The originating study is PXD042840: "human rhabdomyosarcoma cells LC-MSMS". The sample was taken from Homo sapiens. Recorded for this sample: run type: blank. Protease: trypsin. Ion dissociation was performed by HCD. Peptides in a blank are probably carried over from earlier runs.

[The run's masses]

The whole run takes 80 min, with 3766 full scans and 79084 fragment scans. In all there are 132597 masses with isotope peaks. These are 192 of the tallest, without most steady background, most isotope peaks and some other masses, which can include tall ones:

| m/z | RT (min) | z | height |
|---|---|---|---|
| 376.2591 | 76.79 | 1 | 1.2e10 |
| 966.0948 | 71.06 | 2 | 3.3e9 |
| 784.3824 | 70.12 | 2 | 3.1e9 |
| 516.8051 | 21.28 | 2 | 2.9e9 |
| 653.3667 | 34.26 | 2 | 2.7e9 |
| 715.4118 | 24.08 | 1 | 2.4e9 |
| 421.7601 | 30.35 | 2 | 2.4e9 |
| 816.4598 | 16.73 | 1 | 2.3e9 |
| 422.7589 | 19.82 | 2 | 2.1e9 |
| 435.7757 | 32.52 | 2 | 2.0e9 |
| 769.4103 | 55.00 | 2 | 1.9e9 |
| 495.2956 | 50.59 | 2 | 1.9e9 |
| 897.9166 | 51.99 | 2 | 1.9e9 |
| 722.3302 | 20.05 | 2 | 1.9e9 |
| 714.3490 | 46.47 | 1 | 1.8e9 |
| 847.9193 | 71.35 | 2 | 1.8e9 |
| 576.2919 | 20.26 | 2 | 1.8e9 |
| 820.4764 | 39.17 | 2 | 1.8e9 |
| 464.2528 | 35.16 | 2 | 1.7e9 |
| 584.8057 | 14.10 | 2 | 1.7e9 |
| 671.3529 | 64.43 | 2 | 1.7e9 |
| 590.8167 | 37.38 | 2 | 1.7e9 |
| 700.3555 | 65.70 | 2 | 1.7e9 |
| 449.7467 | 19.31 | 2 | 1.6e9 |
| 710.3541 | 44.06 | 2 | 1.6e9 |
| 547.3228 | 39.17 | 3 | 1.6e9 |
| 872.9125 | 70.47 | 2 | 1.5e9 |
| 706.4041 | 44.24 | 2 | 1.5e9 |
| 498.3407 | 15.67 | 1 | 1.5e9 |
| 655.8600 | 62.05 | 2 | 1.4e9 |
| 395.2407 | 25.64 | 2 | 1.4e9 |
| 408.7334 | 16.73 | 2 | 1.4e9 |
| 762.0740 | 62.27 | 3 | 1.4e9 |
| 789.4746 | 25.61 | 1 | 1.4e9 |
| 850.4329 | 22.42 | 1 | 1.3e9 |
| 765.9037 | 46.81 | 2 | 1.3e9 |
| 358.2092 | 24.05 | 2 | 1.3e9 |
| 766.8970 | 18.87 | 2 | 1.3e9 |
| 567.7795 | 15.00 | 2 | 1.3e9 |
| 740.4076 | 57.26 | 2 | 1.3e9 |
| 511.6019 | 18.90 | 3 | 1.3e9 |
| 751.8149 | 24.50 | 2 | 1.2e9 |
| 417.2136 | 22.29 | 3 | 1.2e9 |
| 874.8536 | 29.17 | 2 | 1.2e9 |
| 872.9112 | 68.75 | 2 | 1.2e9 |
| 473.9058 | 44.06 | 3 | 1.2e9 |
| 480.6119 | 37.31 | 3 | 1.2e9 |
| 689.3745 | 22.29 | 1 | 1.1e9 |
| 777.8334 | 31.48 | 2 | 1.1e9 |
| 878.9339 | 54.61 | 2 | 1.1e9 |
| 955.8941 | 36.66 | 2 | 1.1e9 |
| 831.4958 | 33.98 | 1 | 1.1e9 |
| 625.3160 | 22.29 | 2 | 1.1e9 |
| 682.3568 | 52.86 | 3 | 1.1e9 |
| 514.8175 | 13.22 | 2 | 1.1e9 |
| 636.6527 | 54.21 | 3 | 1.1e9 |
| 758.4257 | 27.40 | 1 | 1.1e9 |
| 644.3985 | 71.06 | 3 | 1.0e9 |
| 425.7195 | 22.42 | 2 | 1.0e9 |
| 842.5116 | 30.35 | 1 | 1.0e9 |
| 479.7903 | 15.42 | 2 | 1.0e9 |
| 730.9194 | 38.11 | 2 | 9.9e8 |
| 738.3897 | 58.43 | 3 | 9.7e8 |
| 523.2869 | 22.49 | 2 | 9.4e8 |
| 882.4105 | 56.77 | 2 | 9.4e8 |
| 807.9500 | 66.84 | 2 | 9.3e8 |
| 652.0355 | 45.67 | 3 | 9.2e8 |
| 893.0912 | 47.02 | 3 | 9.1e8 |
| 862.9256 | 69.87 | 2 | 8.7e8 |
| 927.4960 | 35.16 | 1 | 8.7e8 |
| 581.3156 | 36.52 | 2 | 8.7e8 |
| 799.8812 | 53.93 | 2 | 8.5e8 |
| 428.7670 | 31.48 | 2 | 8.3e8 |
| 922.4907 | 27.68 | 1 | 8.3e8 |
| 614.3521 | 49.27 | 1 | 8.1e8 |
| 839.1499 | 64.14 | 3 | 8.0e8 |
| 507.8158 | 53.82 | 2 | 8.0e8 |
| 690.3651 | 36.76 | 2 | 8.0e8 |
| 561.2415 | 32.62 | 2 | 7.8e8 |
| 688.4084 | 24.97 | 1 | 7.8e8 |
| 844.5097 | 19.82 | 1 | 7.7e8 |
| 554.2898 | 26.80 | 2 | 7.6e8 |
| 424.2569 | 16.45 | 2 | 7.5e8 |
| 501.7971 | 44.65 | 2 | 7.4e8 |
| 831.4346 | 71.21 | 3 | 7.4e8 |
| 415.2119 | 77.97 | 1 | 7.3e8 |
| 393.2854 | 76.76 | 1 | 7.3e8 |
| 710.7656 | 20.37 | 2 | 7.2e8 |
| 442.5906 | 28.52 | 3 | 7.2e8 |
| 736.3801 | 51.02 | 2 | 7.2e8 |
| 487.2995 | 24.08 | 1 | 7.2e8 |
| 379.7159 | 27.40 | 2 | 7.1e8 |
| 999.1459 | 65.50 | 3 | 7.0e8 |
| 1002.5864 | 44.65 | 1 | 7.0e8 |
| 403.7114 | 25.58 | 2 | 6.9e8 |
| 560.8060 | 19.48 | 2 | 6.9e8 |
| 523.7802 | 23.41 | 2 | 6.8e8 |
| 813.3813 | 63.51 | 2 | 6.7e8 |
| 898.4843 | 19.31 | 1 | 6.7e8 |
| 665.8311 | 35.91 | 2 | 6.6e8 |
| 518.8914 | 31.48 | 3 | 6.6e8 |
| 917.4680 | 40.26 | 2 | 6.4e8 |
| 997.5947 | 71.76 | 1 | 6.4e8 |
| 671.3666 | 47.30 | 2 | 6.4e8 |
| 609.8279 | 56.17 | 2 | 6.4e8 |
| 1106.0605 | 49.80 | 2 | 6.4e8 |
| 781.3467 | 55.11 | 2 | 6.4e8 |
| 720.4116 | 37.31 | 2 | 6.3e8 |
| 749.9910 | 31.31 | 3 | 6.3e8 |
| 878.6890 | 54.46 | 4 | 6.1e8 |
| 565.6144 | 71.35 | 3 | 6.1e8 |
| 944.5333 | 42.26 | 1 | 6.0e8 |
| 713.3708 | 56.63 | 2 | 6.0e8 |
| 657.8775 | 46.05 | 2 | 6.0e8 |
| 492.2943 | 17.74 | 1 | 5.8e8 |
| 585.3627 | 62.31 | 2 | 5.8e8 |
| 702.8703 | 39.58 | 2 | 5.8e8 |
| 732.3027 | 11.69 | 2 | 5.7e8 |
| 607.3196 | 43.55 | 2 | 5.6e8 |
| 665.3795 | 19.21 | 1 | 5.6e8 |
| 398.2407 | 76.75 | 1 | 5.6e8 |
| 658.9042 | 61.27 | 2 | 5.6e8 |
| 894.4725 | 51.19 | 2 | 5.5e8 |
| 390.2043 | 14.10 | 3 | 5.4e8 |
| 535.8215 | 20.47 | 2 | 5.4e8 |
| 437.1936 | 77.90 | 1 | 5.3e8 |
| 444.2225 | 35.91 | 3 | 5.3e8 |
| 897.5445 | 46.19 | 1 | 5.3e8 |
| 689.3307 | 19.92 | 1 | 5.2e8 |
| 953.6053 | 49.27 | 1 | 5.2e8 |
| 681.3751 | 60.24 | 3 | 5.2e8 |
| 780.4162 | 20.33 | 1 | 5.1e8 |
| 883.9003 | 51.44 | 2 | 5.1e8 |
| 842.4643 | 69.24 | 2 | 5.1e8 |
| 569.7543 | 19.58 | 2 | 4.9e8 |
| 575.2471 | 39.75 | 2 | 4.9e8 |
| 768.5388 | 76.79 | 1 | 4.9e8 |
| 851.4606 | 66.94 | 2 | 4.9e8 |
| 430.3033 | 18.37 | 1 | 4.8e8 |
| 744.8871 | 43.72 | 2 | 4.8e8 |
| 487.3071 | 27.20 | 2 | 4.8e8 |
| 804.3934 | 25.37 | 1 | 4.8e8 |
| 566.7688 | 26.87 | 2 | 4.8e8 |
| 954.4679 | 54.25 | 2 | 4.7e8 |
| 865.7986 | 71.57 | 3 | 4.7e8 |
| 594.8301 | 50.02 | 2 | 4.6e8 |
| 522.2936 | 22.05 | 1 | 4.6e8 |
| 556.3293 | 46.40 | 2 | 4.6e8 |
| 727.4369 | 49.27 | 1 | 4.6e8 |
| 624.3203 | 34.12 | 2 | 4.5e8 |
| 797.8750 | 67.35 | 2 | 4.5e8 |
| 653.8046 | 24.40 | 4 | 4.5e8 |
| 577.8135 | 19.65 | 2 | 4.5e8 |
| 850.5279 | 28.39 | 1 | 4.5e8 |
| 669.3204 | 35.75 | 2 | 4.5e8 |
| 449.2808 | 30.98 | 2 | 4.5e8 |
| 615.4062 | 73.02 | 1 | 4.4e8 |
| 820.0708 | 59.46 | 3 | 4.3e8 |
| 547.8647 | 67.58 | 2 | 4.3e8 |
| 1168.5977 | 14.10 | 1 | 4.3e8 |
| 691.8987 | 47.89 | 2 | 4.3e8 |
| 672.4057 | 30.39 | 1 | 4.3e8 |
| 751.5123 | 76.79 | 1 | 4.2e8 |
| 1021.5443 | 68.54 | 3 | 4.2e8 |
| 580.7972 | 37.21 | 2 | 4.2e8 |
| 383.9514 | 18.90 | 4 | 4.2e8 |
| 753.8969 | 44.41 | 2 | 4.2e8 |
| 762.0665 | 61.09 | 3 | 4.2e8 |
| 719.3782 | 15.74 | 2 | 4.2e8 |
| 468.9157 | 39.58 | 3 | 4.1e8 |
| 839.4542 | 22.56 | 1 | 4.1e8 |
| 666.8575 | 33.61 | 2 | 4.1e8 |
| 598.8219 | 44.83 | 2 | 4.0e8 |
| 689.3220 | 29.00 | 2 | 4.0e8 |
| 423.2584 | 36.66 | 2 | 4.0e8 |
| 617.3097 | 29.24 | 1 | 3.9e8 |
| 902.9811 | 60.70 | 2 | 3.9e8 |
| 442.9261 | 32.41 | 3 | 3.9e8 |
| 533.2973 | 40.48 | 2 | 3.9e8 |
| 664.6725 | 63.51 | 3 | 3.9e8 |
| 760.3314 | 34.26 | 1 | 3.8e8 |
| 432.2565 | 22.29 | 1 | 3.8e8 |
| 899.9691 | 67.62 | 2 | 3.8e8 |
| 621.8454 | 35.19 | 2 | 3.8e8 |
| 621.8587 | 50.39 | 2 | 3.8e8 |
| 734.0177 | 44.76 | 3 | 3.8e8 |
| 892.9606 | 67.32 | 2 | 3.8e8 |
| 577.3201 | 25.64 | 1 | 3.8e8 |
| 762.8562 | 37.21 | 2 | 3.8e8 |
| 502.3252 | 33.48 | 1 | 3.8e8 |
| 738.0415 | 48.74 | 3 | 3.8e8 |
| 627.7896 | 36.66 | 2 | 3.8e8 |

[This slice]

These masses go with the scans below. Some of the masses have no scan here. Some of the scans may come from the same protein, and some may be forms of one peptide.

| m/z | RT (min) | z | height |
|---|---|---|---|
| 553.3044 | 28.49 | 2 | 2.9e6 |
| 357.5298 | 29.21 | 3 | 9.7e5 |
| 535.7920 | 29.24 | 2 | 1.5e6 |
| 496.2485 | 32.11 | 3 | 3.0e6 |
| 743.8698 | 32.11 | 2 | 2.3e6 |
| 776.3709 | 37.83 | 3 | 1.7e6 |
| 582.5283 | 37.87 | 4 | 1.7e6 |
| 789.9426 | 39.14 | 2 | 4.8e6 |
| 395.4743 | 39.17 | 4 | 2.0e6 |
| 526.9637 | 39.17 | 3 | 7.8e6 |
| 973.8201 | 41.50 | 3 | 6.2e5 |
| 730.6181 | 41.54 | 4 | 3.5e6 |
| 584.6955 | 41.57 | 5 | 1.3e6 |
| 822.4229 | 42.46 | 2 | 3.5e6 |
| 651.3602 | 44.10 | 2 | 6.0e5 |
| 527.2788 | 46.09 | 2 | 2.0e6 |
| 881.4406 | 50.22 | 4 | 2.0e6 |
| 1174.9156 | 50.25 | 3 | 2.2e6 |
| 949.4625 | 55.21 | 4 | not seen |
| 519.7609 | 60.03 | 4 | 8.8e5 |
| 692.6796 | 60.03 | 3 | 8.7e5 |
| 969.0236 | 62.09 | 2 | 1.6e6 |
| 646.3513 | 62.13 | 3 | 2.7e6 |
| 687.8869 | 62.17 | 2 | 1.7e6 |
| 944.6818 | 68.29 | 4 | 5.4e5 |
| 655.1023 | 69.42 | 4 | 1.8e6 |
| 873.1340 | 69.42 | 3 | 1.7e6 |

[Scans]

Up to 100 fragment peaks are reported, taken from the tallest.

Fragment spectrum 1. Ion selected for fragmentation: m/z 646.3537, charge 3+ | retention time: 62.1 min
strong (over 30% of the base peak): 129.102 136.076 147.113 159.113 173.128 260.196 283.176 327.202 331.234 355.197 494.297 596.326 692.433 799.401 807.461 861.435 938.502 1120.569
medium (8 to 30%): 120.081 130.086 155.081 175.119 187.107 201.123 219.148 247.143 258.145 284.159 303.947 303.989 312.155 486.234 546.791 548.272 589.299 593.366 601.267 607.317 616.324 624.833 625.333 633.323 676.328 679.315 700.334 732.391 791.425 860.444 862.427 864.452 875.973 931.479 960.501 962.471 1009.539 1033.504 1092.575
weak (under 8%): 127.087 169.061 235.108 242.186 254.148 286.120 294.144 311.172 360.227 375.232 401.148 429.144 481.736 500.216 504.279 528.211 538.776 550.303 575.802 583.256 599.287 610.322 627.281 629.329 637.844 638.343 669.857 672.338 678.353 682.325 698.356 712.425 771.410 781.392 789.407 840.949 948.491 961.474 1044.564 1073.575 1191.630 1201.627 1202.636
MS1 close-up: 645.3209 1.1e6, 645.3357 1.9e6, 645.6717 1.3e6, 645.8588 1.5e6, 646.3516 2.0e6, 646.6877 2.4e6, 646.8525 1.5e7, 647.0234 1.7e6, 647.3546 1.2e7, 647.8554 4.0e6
Likeliest peptide: SVAVLEHQLVEVEETVR, 90%
Source protein: Tripartite motif-containing protein 72 (TRIM72, Q6ZMU5)
Fragment matches: 175.119 is y1+ | 375.232 is y3+ | 504.279 is y4+ | 633.323 is y5+ | 732.391 is y6+ | 861.435 is y7+ | 960.501 is y8+ | 1073.575 is y9+ | 1201.627 is y10+ | 669.857 is y11++ | 875.973 is y15++ | 187.107 is b2+ | 258.145 is b3+ | 864.452 is b8+ | 159.113 is a2+ | 1202.636 is y10+ isotope
Probable co-eluting peptide: VFLAALEGSLDR [z=2] - 247.143 is b2+ | 360.227 is b3+ | 676.328 is y6+ | 789.407 is y7+ | 860.444 is y8+ | 931.479 is y9+ | 1044.564 is y10+ | 1191.630 is y11+

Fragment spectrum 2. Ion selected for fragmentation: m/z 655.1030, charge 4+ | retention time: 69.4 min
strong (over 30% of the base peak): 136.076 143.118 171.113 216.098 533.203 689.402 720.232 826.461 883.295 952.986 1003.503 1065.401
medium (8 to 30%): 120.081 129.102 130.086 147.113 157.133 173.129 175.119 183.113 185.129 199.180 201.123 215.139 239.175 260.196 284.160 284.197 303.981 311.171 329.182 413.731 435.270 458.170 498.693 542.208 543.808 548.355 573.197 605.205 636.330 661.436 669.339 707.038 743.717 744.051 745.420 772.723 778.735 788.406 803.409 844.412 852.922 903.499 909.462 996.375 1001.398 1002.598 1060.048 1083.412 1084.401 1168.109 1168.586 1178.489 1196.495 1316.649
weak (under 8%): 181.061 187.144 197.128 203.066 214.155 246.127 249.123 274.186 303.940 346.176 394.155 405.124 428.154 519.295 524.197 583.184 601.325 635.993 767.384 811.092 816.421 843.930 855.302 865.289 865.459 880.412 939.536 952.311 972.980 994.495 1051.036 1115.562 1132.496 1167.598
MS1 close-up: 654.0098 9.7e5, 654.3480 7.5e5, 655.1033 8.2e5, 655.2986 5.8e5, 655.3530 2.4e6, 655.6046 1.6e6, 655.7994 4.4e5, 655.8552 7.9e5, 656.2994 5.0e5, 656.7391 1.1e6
Likeliest peptide: VALSQLTSLEMKDDFLHGLQMLK, 99%
Source protein: Protein O-mannose kinase (POMK, Q9H5K3)
Fragment matches: 147.113 is y1+ | 260.196 is y2+ | 519.295 is y4+ | 689.402 is y6+ | 826.461 is y7+ | 413.731 is y7++ | 939.536 is y8+ | 543.808 is y9++ | 601.325 is y10++ | 1316.649 is y11+ | 788.406 is y13++ | 852.922 is y14++ | 909.462 is y15++ | 952.986 is y16++ | 1003.503 is y17++ | 669.339 is y17+++ | 1060.048 is y18++ | 707.038 is y18+++ | 1167.598 is y20++ | 778.735 is y20+++ | 816.421 is y21+++ | 171.113 is b2+ | 284.197 is b3+ | 129.102 is y1-H2O+ | 130.086 is y1-NH3+ | 843.930 is y14-H2O++ | 844.412 is y14-NH3++ | 994.495 is y17-H2O++ | 1051.036 is y18-H2O++ | 1115.562 is y19-NH3++ | 143.118 is a2+ | 311.171 is internal LSQ-H2O | 329.182 is internal LSQ | 120.081 is imm(F) | 1168.109 is y20++ isotope

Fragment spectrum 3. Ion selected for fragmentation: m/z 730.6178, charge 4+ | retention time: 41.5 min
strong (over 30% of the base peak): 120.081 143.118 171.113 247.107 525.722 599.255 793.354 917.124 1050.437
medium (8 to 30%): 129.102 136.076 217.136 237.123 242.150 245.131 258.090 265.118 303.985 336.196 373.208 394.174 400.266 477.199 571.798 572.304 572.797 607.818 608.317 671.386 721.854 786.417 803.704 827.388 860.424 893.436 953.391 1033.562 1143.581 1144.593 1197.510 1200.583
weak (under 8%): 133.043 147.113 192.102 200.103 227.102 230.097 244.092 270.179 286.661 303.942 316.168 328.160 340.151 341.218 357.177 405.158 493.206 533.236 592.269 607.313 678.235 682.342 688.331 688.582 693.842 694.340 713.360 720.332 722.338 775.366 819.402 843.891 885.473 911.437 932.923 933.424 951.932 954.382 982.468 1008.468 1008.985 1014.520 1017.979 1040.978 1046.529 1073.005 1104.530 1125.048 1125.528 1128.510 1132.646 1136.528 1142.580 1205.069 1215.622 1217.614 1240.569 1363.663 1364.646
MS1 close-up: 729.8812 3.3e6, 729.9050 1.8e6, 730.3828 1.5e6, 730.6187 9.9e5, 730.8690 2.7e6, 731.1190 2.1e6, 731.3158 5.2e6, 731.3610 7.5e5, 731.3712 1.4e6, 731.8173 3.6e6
Likeliest peptide: AVAVVAHQQLSEGEHYWEVDVGDKPR, 99%
Source protein: Tripartite motif-containing protein 72 (TRIM72, Q6ZMU5)
Fragment matches: 400.266 is y3+ | 286.661 is y5++ | 671.386 is y6+ | 336.196 is y6++ | 786.417 is y7+ | 885.473 is y8+ | 1014.520 is y9+ | 1200.583 is y10+ | 1363.663 is y11+ | 682.342 is y11++ | 843.891 is y14++ | 951.932 is y16++ | 1008.468 is y17++ | 1136.528 is y19++ | 1205.069 is y20++ | 803.704 is y20+++ | 1240.569 is y21++ | 827.388 is y21+++ | 893.436 is y23+++ | 917.124 is y24+++ | 171.113 is b2+ | 242.150 is b3+ | 341.218 is b4+ | 860.424 is b16++ | 1017.979 is b18++ | 1125.048 is b20++ | 608.317 is b12-H2O++ | 1008.985 is b18-H2O++ | 1364.646 is b25-NH3++ | 143.118 is a2+ | 270.179 is internal VAV | 136.076 is imm(Y)
Probable co-eluting peptide: YTFPC[+57.0215]PYC[+57.0215]PEK [z=2] - 147.113 is y1+ | 265.118 is b2+ | 373.208 is y3+ | 533.236 is y4+ | 793.354 is y6+ | 1050.437 is y8+ | 1197.510 is y9+

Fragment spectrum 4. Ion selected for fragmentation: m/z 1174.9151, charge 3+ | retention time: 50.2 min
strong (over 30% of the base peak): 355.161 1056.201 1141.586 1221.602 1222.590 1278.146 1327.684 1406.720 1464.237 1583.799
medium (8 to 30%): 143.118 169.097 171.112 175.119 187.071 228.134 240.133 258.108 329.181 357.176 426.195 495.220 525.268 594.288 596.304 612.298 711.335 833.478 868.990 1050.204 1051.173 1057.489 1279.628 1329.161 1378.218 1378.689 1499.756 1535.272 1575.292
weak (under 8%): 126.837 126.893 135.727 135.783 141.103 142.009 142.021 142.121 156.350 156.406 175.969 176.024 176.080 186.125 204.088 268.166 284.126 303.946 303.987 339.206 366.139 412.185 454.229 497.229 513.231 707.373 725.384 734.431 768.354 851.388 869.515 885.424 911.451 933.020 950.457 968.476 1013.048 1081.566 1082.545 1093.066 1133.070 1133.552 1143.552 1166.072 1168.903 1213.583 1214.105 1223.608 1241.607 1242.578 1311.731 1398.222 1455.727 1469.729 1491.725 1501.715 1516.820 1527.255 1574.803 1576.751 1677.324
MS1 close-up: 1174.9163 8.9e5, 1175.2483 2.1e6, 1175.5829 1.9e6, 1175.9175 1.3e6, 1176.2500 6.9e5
Likeliest peptide: VAGEPAADGTVLC[+57.0215]PC[+57.0215]C[+57.0215]QAPTRPQALSTNLQLAR, 99%
Source protein: Tripartite motif-containing protein 72 (TRIM72, Q6ZMU5)
Fragment matches: 175.119 is y1+ | 1311.731 is y12+ | 734.431 is y13++ | 833.478 is y15++ | 868.990 is y16++ | 933.020 is y17++ | 1013.048 is y18++ | 1093.066 is y19++ | 1141.586 is y20++ | 1221.602 is y21++ | 1278.146 is y22++ | 1327.684 is y23++ | 1378.218 is y24++ | 1406.720 is y25++ | 1464.237 is y26++ | 1499.756 is y27++ | 1535.272 is y28++ | 1583.799 is y29++ | 171.112 is b2+ | 228.134 is b3+ | 357.176 is b4+ | 454.229 is b5+ | 525.268 is b6+ | 596.304 is b7+ | 711.335 is b8+ | 768.354 is b9+ | 968.476 is b11+ | 1081.566 is b12+ | 1241.607 is b13+ | 1133.070 is y20-NH3++ | 1398.222 is y25-NH3++ | 1455.727 is y26-NH3++ | 1574.803 is y29-H2O++ | 1575.292 is y29-NH3++ | 851.388 is b10-H2O+ | 950.457 is b11-H2O+ | 143.118 is a2+ | 329.181 is a4+ | 1168.903 is precursor-H2O+++ | 141.103 is internal PA-CO | 169.097 is internal PA | 187.071 is internal GE | 258.108 is internal AGE | 284.126 is internal GEP | 412.185 is internal PAADG | 513.231 is internal PAADGT

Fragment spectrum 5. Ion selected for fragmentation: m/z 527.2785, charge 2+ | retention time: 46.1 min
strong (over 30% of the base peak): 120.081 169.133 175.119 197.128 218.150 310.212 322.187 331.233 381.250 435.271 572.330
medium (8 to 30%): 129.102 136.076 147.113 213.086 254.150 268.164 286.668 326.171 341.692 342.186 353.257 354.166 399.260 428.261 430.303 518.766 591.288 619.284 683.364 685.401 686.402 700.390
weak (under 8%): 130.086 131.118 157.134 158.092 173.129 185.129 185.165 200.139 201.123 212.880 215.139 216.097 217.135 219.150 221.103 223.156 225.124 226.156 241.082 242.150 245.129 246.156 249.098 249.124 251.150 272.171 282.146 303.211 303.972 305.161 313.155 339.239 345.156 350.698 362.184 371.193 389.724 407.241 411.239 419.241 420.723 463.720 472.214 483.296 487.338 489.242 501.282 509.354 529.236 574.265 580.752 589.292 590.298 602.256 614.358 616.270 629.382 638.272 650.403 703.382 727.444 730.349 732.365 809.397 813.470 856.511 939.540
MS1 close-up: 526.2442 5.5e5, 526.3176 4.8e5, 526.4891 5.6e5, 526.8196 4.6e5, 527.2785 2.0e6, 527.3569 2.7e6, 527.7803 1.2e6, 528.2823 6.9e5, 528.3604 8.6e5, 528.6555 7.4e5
Likeliest peptide: [-17.0265]-QEIQHLFR, 99%
Source protein: Dolichyl-diphosphooligosaccharide--protein glycosyltransferase subunit 2 (RPN2, P04844)
Fragment matches: 175.119 is y1+ | 322.187 is y2+ | 435.271 is y3+ | 572.330 is y4+ | 286.668 is y4++ | 700.390 is y5+ | 350.698 is y5++ | 813.470 is y6+ | 407.241 is y6++ | 241.082 is b2+ | 354.166 is b3+ | 619.284 is b5+ | 732.365 is b6+ | 158.092 is y1-NH3+ | 305.161 is y2-NH3+ | 683.364 is y5-NH3+ | 342.186 is y5-NH3++ | 602.256 is b5-NH3+ | 213.086 is a2+ | 326.171 is a3+ | 591.288 is a5+ | 518.766 is precursor-NH3++ | 371.193 is internal EIQ | 120.081 is imm(F)

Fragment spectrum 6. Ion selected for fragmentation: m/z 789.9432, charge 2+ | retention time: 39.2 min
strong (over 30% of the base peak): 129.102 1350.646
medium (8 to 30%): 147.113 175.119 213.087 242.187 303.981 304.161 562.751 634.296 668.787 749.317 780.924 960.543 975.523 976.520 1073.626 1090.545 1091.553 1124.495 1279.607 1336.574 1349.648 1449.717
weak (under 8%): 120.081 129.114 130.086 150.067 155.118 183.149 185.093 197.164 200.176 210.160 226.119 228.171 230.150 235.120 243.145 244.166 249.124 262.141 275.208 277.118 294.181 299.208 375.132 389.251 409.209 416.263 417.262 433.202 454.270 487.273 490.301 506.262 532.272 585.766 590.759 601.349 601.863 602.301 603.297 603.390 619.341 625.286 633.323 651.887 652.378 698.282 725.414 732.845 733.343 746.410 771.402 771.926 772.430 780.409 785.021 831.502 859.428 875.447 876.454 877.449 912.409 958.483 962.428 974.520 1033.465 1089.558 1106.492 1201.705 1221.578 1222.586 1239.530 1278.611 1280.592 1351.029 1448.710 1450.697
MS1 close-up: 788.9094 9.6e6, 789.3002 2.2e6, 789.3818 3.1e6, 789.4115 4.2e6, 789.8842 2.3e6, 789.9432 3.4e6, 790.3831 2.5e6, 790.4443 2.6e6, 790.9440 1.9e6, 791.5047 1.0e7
Likeliest peptide: EFTKLEEVLTNKK, 90%
Source protein: Glutathione S-transferase omega-1 (GSTO1, P78417)
Fragment matches: 147.113 is y1+ | 275.208 is y2+ | 389.251 is y3+ | 490.301 is y4+ | 603.390 is y5+ | 831.502 is y7+ | 960.543 is y8+ | 1073.626 is y9+ | 1201.705 is y10+ | 601.349 is y10++ | 651.887 is y11++ | 725.414 is y12++ | 277.118 is b2+ | 506.262 is b4+ | 619.341 is b5+ | 129.102 is y1-H2O+ | 130.086 is y1-NH3+ | 859.428 is b7-H2O+ | 958.483 is b8-H2O+ | 249.124 is a2+ | 780.924 is precursor-H2O++ | 120.081 is imm(F)
Probable co-eluting peptide: KVAGMDVELTVEER [z=2] - 175.119 is y1+ | 228.171 is b2+ | 299.208 is b3+ | 304.161 is y2+ | 433.202 is y3+ | 487.273 is b5+ | 532.272 is y4+ | 602.301 is b6+ | 633.323 is y5+ | 746.410 is y6+ | 875.447 is y7+ | 974.520 is y8+

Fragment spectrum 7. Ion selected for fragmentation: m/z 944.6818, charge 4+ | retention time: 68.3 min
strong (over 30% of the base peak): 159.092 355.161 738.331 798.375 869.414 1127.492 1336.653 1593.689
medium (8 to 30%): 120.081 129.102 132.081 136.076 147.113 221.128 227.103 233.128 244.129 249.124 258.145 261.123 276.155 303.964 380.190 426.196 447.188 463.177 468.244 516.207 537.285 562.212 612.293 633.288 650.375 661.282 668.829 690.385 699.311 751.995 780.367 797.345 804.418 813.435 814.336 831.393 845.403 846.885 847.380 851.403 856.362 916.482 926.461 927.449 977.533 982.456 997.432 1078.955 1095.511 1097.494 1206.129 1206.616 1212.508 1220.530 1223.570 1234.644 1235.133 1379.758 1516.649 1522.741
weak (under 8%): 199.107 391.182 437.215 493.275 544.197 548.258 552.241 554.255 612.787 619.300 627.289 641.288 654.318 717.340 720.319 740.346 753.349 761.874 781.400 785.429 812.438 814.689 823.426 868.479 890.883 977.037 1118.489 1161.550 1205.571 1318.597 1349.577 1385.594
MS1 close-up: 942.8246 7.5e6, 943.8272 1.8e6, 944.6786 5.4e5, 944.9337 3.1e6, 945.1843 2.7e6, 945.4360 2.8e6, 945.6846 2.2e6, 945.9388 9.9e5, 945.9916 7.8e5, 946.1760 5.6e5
Likeliest peptide: ELHGDFVAPEQLWPYGEDVPFHDDLMPSYDEK, 99%
Source protein: Protein O-mannose kinase (POMK, Q9H5K3)
Fragment matches: 147.113 is y1+ | 276.155 is y2+ | 391.182 is y3+ | 554.255 is y4+ | 641.288 is y5+ | 738.331 is y6+ | 982.456 is y8+ | 1097.494 is y9+ | 1212.508 is y10+ | 1349.577 is y11+ | 1593.689 is y13+ | 797.345 is y13++ | 846.885 is y14++ | 997.432 is y17++ | 1078.955 is y18++ | 1127.492 is y19++ | 751.995 is y19+++ | 1220.530 is y20++ | 380.190 is b3+ | 437.215 is b4+ | 552.241 is b5+ | 699.311 is b6+ | 798.375 is b7+ | 869.414 is b8+ | 1095.511 is b10+ | 548.258 is b10++ | 1223.570 is b11+ | 612.293 is b11++ | 1336.653 is b12+ | 668.829 is b12++ | 1522.741 is b13+ | 761.874 is b13++ | 129.102 is y1-H2O+ | 258.145 is y2-H2O+ | 720.319 is y6-H2O+ | 1118.489 is y19-H2O++ | 780.367 is b7-H2O+ | 851.403 is b8-H2O+ | 1205.571 is b11-H2O+ | 753.349 is b13-NH3++ | 199.107 is internal PE-CO | 227.103 is internal PE | 233.128 is internal PY-CO | 261.123 is internal PY | 355.161 is internal PEQ | 426.196 is internal APEQ | 447.188 is internal PYGE | 468.244 is internal PEQL | 562.212 is internal PYGED | 661.282 is internal PYGEDV | 120.081 is imm(F) | 136.076 is imm(Y) | 159.092 is imm(W) | 847.380 is y14++ isotope

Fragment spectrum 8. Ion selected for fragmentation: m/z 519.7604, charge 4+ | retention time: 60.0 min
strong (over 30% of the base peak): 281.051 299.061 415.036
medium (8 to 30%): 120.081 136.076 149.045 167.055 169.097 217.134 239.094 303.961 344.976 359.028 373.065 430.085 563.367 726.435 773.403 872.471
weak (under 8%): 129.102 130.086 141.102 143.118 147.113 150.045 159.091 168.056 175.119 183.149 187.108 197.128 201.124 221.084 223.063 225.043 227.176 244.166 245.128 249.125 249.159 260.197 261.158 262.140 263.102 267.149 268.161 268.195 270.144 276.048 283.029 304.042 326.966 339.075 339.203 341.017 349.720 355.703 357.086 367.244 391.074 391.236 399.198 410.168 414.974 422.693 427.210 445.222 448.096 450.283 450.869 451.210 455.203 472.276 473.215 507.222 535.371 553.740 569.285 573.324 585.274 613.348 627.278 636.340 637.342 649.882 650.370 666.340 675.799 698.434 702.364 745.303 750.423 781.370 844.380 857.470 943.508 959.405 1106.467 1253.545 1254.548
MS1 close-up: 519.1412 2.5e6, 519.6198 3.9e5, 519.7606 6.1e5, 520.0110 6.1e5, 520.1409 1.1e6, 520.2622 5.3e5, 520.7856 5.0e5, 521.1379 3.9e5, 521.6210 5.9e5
Likeliest peptide: LPRPVYPFFDVC[+57.0215]WHDK, 99%
Source protein: Tripartite motif-containing protein 72 (TRIM72, Q6ZMU5)
Fragment matches: 147.113 is y1+ | 262.140 is y2+ | 399.198 is y3+ | 585.274 is y4+ | 745.303 is y5+ | 844.380 is y6+ | 422.693 is y6++ | 959.405 is y7+ | 1106.467 is y8+ | 553.740 is y8++ | 1253.545 is y9+ | 627.278 is y9++ | 675.799 is y10++ | 450.869 is y10+++ | 367.244 is b3+ | 563.367 is b5+ | 726.435 is b6+ | 129.102 is y1-H2O+ | 130.086 is y1-NH3+ | 175.119 is b3-H2O++ | 183.149 is a2+ | 535.371 is a5+ | 698.434 is a6+ | 410.168 is internal FFD | 450.283 is internal PRPV | 507.222 is internal PFFD | 613.348 is internal PRPVY | 120.081 is imm(F) | 136.076 is imm(Y) | 159.091 is imm(W) | 1254.548 is y9+ isotope

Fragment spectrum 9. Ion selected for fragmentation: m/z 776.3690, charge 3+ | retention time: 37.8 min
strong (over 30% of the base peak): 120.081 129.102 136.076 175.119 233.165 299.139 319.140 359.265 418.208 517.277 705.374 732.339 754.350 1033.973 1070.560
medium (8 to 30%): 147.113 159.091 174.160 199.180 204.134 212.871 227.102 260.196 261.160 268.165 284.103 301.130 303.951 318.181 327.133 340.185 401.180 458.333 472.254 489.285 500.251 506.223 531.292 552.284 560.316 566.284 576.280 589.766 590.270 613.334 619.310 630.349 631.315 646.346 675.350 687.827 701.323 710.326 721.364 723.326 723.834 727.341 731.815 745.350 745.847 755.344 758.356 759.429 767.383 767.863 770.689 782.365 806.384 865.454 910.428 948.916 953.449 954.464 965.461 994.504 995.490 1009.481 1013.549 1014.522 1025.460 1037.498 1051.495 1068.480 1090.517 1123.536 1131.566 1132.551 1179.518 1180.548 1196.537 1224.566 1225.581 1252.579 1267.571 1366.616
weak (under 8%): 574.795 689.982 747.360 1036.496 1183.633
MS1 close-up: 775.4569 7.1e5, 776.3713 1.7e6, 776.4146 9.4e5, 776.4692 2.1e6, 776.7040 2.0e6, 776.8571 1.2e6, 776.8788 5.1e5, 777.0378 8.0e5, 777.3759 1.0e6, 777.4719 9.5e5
Likeliest peptide: FLGLYRDEHQDFMDEQKR, 99%
Source protein: Small ribosomal subunit protein mS33 (MRPS33, Q9Y291)
Fragment matches: 175.119 is y1+ | 560.316 is y4+ | 806.384 is y6+ | 953.449 is y7+ | 1068.480 is y8+ | 1196.537 is y9+ | 1033.973 is y16++ | 1090.517 is y17++ | 727.341 is y17+++ | 261.160 is b2+ | 318.181 is b3+ | 865.454 is b7+ | 994.504 is b8+ | 1131.566 is b9+ | 566.284 is b9++ | 687.827 is b11++ | 948.916 is b15++ | 1179.518 is y9-NH3+ | 589.766 is y9-H2O++ | 1025.460 is y16-NH3++ | 233.165 is a2+ | 770.689 is precursor-NH3+++ | 401.180 is internal RDE | 120.081 is imm(F) | 136.076 is imm(Y) | 590.270 is y9-H2O++ isotope

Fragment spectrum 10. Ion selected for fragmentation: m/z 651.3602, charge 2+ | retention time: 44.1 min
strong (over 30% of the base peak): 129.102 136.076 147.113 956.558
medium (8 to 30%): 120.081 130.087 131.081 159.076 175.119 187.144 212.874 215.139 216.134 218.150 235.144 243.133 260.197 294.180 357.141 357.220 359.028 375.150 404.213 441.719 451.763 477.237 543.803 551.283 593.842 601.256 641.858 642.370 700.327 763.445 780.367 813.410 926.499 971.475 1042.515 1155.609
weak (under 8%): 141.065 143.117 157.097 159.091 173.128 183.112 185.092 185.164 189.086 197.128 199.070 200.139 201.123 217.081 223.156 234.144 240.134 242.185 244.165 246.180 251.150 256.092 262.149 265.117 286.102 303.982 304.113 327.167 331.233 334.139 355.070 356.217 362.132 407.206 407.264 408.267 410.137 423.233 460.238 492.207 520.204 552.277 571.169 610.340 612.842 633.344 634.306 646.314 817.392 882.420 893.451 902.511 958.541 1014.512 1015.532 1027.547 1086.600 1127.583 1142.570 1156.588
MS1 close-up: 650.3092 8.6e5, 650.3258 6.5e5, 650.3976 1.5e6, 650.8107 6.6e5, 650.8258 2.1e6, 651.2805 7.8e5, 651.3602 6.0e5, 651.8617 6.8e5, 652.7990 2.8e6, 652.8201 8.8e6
Likeliest peptide: DRDVDVLSAALK, 99%
Source protein: Mitochondrial potassium channel (CCDC51, Q96ER9)
Fragment matches: 147.113 is y1+ | 260.197 is y2+ | 331.233 is y3+ | 593.842 is y11++ | 601.256 is b5+ | 700.327 is b6+ | 813.410 is b7+ | 407.206 is b7++ | 971.475 is b9+ | 1042.515 is b10+ | 1155.609 is b11+ | 129.102 is y1-H2O+ | 130.087 is y1-NH3+ | 242.185 is y2-H2O+ | 882.420 is b8-H2O+ | 441.719 is b8-H2O++ | 477.237 is b9-H2O++

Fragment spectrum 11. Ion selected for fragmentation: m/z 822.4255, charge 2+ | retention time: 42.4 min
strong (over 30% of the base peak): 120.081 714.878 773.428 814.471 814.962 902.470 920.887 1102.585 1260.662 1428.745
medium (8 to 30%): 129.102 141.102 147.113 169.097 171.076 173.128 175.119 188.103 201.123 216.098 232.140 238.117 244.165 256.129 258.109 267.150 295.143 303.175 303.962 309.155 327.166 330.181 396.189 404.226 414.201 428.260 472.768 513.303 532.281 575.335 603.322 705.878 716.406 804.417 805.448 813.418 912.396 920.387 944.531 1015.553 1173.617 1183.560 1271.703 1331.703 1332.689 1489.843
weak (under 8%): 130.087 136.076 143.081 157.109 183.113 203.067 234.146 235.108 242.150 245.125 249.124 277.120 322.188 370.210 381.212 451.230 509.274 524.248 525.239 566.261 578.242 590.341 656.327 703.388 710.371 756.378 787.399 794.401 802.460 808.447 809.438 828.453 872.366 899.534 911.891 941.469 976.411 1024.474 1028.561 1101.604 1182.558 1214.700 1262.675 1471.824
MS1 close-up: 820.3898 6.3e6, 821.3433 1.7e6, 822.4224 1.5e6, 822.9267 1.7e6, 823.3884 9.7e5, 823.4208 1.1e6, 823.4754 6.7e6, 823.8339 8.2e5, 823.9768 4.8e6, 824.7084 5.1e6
Likeliest peptide: NTPASASLEGLAQTAGR, 99%
Source protein: Transmembrane protein 237 (TMEM237, Q96Q45)
Fragment matches: 175.119 is y1+ | 232.140 is y2+ | 303.175 is y3+ | 404.226 is y4+ | 532.281 is y5+ | 603.322 is y6+ | 716.406 is y7+ | 773.428 is y8+ | 902.470 is y9+ | 1015.553 is y10+ | 1102.585 is y11+ | 1173.617 is y12+ | 1260.662 is y13+ | 1331.703 is y14+ | 1428.745 is y15+ | 714.878 is y15++ | 216.098 is b2+ | 157.109 is y1-H2O+ | 705.878 is y15-H2O++ | 295.143 is b3-H2O+ | 524.248 is b6-H2O+ | 188.103 is a2+ | 813.418 is precursor-H2O++ | 238.117 is internal PAS-H2O | 242.150 is internal GLA | 256.129 is internal PAS | 327.166 is internal PASA | 370.210 is internal GLAQ | 414.201 is internal PASAS

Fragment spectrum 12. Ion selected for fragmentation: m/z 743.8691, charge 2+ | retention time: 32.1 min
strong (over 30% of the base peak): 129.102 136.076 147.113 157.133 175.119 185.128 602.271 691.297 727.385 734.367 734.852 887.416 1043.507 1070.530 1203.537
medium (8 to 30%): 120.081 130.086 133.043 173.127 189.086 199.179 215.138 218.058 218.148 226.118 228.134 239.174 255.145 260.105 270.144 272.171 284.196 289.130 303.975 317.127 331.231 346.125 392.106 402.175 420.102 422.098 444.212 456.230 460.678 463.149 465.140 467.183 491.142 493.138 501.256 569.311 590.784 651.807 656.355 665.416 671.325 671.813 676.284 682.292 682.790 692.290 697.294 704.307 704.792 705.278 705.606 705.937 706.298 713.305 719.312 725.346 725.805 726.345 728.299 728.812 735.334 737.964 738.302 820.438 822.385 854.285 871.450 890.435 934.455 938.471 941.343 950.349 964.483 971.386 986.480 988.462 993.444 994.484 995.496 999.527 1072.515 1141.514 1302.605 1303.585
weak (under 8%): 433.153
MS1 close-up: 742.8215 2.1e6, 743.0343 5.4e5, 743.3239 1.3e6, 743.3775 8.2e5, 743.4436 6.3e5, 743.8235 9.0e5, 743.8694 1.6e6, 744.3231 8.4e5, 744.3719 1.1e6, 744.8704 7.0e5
Likeliest peptide: ALVC[+57.0215]GVC[+57.0215]ASLGSHR, 99%
Source protein: Tripartite motif-containing protein 72 (TRIM72, Q6ZMU5)
Fragment matches: 175.119 is y1+ | 456.230 is y4+ | 569.311 is y5+ | 656.355 is y6+ | 727.385 is y7+ | 887.416 is y8+ | 444.212 is y8++ | 986.480 is y9+ | 1043.507 is y10+ | 1203.537 is y11+ | 602.271 is y11++ | 1302.605 is y12+ | 651.807 is y12++ | 185.128 is b2+ | 284.196 is b3+ | 501.256 is b5+ | 157.133 is a2+ | 734.852 is precursor-H2O++ | 317.127 is internal VC[+57.0215]G | 133.043 is imm(C(cam))

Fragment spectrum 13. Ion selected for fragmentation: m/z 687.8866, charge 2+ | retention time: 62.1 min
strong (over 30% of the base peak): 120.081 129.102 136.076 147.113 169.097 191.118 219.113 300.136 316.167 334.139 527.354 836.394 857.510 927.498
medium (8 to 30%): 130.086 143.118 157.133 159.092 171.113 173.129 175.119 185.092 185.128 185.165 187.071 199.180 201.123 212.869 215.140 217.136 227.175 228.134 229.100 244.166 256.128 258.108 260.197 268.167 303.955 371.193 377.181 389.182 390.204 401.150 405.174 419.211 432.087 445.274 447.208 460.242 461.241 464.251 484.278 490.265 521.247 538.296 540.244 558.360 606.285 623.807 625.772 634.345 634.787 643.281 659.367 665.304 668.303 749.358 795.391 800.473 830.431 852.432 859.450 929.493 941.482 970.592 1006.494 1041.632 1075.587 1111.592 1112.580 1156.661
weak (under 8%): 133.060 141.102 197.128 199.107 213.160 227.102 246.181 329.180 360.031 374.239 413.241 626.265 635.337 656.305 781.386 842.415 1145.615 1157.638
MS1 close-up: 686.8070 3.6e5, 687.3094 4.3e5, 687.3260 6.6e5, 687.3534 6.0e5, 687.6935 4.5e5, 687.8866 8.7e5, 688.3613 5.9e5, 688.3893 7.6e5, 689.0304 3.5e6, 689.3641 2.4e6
Likeliest peptide: FADALGLELAQVK, 99%
Source protein: Protein phosphatase 1 regulatory subunit 3D (PPP1R3D, O95685)
Fragment matches: 147.113 is y1+ | 246.181 is y2+ | 374.239 is y3+ | 445.274 is y4+ | 558.360 is y5+ | 800.473 is y7+ | 857.510 is y8+ | 970.592 is y9+ | 1041.632 is y10+ | 1156.661 is y11+ | 219.113 is b2+ | 334.139 is b3+ | 405.174 is b4+ | 129.102 is y1-H2O+ | 130.086 is y1-NH3+ | 1111.592 is b11-H2O+ | 191.118 is a2+ | 377.181 is a4+ | 258.108 is internal ADA | 371.193 is internal ADAL | 413.241 is internal LGLE | 120.081 is imm(F)

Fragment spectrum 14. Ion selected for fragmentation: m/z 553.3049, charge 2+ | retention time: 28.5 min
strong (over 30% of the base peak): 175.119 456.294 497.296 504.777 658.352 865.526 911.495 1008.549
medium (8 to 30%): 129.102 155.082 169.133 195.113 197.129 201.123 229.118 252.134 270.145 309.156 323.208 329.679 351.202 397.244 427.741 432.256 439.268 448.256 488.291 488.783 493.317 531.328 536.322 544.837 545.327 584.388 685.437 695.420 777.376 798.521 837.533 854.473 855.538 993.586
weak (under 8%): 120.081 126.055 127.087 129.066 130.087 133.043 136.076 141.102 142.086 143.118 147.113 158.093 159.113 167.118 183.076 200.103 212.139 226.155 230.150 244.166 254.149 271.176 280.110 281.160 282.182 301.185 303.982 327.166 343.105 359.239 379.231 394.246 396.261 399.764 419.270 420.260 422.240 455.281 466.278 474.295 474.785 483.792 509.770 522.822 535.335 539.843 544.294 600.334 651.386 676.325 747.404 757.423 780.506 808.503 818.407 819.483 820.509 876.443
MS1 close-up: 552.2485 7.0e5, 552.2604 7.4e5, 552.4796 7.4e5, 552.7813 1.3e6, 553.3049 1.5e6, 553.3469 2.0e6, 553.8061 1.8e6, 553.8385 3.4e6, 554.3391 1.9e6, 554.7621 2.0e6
Likeliest peptide: PPGPVPEGSIR, 99%
Source protein: Glutathione S-transferase omega-1 (GSTO1, P78417)
Fragment matches: 175.119 is y1+ | 432.256 is y4+ | 658.352 is y6+ | 329.679 is y6++ | 757.423 is y7+ | 854.473 is y8+ | 427.741 is y8++ | 911.495 is y9+ | 1008.549 is y10+ | 504.777 is y10++ | 195.113 is b2+ | 252.134 is b3+ | 448.256 is b5+ | 818.407 is b9+ | 158.093 is y1-NH3+ | 271.176 is y2-NH3+ | 167.118 is a2+ | 420.260 is a5+ | 544.294 is precursor-H2O++ | 254.149 is internal GPV | 351.202 is internal PGPV

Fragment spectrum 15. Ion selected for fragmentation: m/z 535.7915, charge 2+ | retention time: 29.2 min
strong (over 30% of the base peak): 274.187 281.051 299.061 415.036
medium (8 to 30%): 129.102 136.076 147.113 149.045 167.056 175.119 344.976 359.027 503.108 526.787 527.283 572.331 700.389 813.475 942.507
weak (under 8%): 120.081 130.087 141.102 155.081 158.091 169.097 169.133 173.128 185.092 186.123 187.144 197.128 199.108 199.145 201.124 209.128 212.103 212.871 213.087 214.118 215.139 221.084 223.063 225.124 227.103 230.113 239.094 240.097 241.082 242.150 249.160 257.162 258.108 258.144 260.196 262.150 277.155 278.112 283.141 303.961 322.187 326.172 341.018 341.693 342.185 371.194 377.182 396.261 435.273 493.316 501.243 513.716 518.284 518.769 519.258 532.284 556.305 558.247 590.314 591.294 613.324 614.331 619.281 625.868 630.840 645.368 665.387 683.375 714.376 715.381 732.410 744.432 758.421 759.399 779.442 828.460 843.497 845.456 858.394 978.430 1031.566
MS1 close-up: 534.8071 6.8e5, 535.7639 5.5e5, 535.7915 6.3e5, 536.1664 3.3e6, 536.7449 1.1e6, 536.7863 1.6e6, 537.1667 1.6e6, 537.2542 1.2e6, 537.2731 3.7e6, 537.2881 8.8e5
Relative to scan 5, this peptide measures about 17.03 Da heavier. Recurring here: that scan's y1+, y2+, y3+, y4+, y5+ and y6+. Moved by the same mass: that scan's b2+ to 258.108, b3+ to 371.194.
Likeliest peptide: QEIQHLFR, 99%
Source protein: Dolichyl-diphosphooligosaccharide--protein glycosyltransferase subunit 2 (RPN2, P04844)
Fragment matches: 175.119 is y1+ | 322.187 is y2+ | 435.273 is y3+ | 572.331 is y4+ | 700.389 is y5+ | 813.475 is y6+ | 942.507 is y7+ | 258.108 is b2+ | 371.194 is b3+ | 158.091 is y1-NH3+ | 342.185 is y5-NH3++ | 240.097 is b2-H2O+ | 241.082 is b2-NH3+ | 619.281 is b5-NH3+ | 230.113 is a2+ | 526.787 is precursor-H2O++ | 527.283 is precursor-NH3++ | 120.081 is imm(F)

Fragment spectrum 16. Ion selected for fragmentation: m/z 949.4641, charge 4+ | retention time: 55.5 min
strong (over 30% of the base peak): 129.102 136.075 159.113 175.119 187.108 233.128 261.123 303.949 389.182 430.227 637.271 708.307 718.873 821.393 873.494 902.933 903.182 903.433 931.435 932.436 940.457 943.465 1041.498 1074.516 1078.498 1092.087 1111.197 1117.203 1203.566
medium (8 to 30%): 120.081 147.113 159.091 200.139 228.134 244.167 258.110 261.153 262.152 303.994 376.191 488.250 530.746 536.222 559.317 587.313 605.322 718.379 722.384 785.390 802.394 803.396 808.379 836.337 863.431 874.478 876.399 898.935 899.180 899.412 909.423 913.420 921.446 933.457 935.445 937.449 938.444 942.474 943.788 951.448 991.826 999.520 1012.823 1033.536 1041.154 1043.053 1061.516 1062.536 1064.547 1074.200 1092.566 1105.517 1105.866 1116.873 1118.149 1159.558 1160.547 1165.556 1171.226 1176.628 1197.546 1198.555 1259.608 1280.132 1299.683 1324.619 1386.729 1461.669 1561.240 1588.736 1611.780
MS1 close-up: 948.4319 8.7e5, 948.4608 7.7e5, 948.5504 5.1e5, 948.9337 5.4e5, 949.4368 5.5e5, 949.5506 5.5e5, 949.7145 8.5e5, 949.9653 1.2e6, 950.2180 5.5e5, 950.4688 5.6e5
Likeliest peptide: LNVFAKPEATEVSPN[+0.9840]KGTLSVMEDSAQEIATC[+57.0215]NSR, 70% / other, 30%
Source protein: Basal cell adhesion molecule (BCAM, P50895), if the peptide is right
Fragment matches: 175.119 is y1+ | 262.152 is y2+ | 376.191 is y3+ | 536.222 is y4+ | 637.271 is y5+ | 708.307 is y6+ | 821.393 is y7+ | 1078.498 is y9+ | 1041.498 is y29+++ | 228.134 is b2+ | 1299.683 is b12+ | 1386.729 is b13+ | 999.520 is b19++ | 1043.053 is b20++ | 1092.566 is b21++ | 1280.132 is b24++ | 803.396 is y7-H2O+ | 932.436 is y8-H2O+ | 530.746 is y9-H2O++ | 200.139 is a2+ | 120.081 is imm(F)

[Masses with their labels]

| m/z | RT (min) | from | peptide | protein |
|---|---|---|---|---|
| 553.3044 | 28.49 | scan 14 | PPGPVPEGSIR | GSTO1 |
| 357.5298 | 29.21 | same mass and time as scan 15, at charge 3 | QEIQHLFR | RPN2 |
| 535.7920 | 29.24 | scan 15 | QEIQHLFR | RPN2 |
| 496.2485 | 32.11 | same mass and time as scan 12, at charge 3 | ALVC[+57.0215]GVC[+57.0215]ASLGSHR | TRIM72 |
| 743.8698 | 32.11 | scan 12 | ALVC[+57.0215]GVC[+57.0215]ASLGSHR | TRIM72 |
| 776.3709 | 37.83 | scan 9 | FLGLYRDEHQDFMDEQKR | MRPS33 |
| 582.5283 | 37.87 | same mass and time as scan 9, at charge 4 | FLGLYRDEHQDFMDEQKR | MRPS33 |
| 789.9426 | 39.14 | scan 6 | EFTKLEEVLTNKK | GSTO1 |
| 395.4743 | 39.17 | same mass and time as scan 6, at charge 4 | EFTKLEEVLTNKK | GSTO1 |
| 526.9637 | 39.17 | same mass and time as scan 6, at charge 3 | EFTKLEEVLTNKK | GSTO1 |
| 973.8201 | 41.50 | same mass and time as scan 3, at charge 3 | AVAVVAHQQLSEGEHYWEVDVGDKPR | TRIM72 |
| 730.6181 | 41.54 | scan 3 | AVAVVAHQQLSEGEHYWEVDVGDKPR | TRIM72 |
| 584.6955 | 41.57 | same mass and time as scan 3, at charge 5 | AVAVVAHQQLSEGEHYWEVDVGDKPR | TRIM72 |
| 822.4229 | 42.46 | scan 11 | NTPASASLEGLAQTAGR | TMEM237 |
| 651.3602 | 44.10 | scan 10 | DRDVDVLSAALK | CCDC51 |
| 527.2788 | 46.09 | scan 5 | [-17.0265]-QEIQHLFR | RPN2 |
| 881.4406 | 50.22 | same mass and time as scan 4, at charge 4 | VAGEPAADGTVLC[+57.0215]PC[+57.0215]C[+57.0215]QAPTRPQALSTNLQLAR | TRIM72 |
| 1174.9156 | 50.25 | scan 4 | VAGEPAADGTVLC[+57.0215]PC[+57.0215]C[+57.0215]QAPTRPQALSTNLQLAR | TRIM72 |
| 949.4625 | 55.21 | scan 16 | LNVFAKPEATEVSPN[+0.9840]KGTLSVMEDSAQEIATC[+57.0215]NSR (uncertain) | BCAM, if the peptide is right |
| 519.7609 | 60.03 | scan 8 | LPRPVYPFFDVC[+57.0215]WHDK | TRIM72 |
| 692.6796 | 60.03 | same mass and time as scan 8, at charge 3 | LPRPVYPFFDVC[+57.0215]WHDK | TRIM72 |
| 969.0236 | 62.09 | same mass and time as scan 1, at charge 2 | SVAVLEHQLVEVEETVR | TRIM72 |
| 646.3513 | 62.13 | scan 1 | SVAVLEHQLVEVEETVR | TRIM72 |
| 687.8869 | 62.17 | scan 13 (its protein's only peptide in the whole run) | FADALGLELAQVK | PPP1R3D (rests on one peptide) |
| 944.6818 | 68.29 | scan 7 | ELHGDFVAPEQLWPYGEDVPFHDDLMPSYDEK | POMK |
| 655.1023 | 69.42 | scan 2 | VALSQLTSLEMKDDFLHGLQMLK | POMK |
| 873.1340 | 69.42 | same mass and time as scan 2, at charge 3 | VALSQLTSLEMKDDFLHGLQMLK | POMK |

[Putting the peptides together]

- Scans 1, 3, 4, 8 and 12: 5 peptides of Tripartite motif-containing protein 72 (TRIM72, Q6ZMU5). These scans cover residues 41-73, 102-115, 150-166, 331-356 and 445-460 of its 477 residues.
- Scans 2 and 7: 2 peptides of Protein O-mannose kinase (POMK, Q9H5K3). These scans cover residues 105-127 and 248-279 of its 350 residues.
- Scans 6 and 14: 2 peptides of Glutathione S-transferase omega-1 (GSTO1, P78417). These scans cover residues 15-25 and 149-161 of its 241 residues.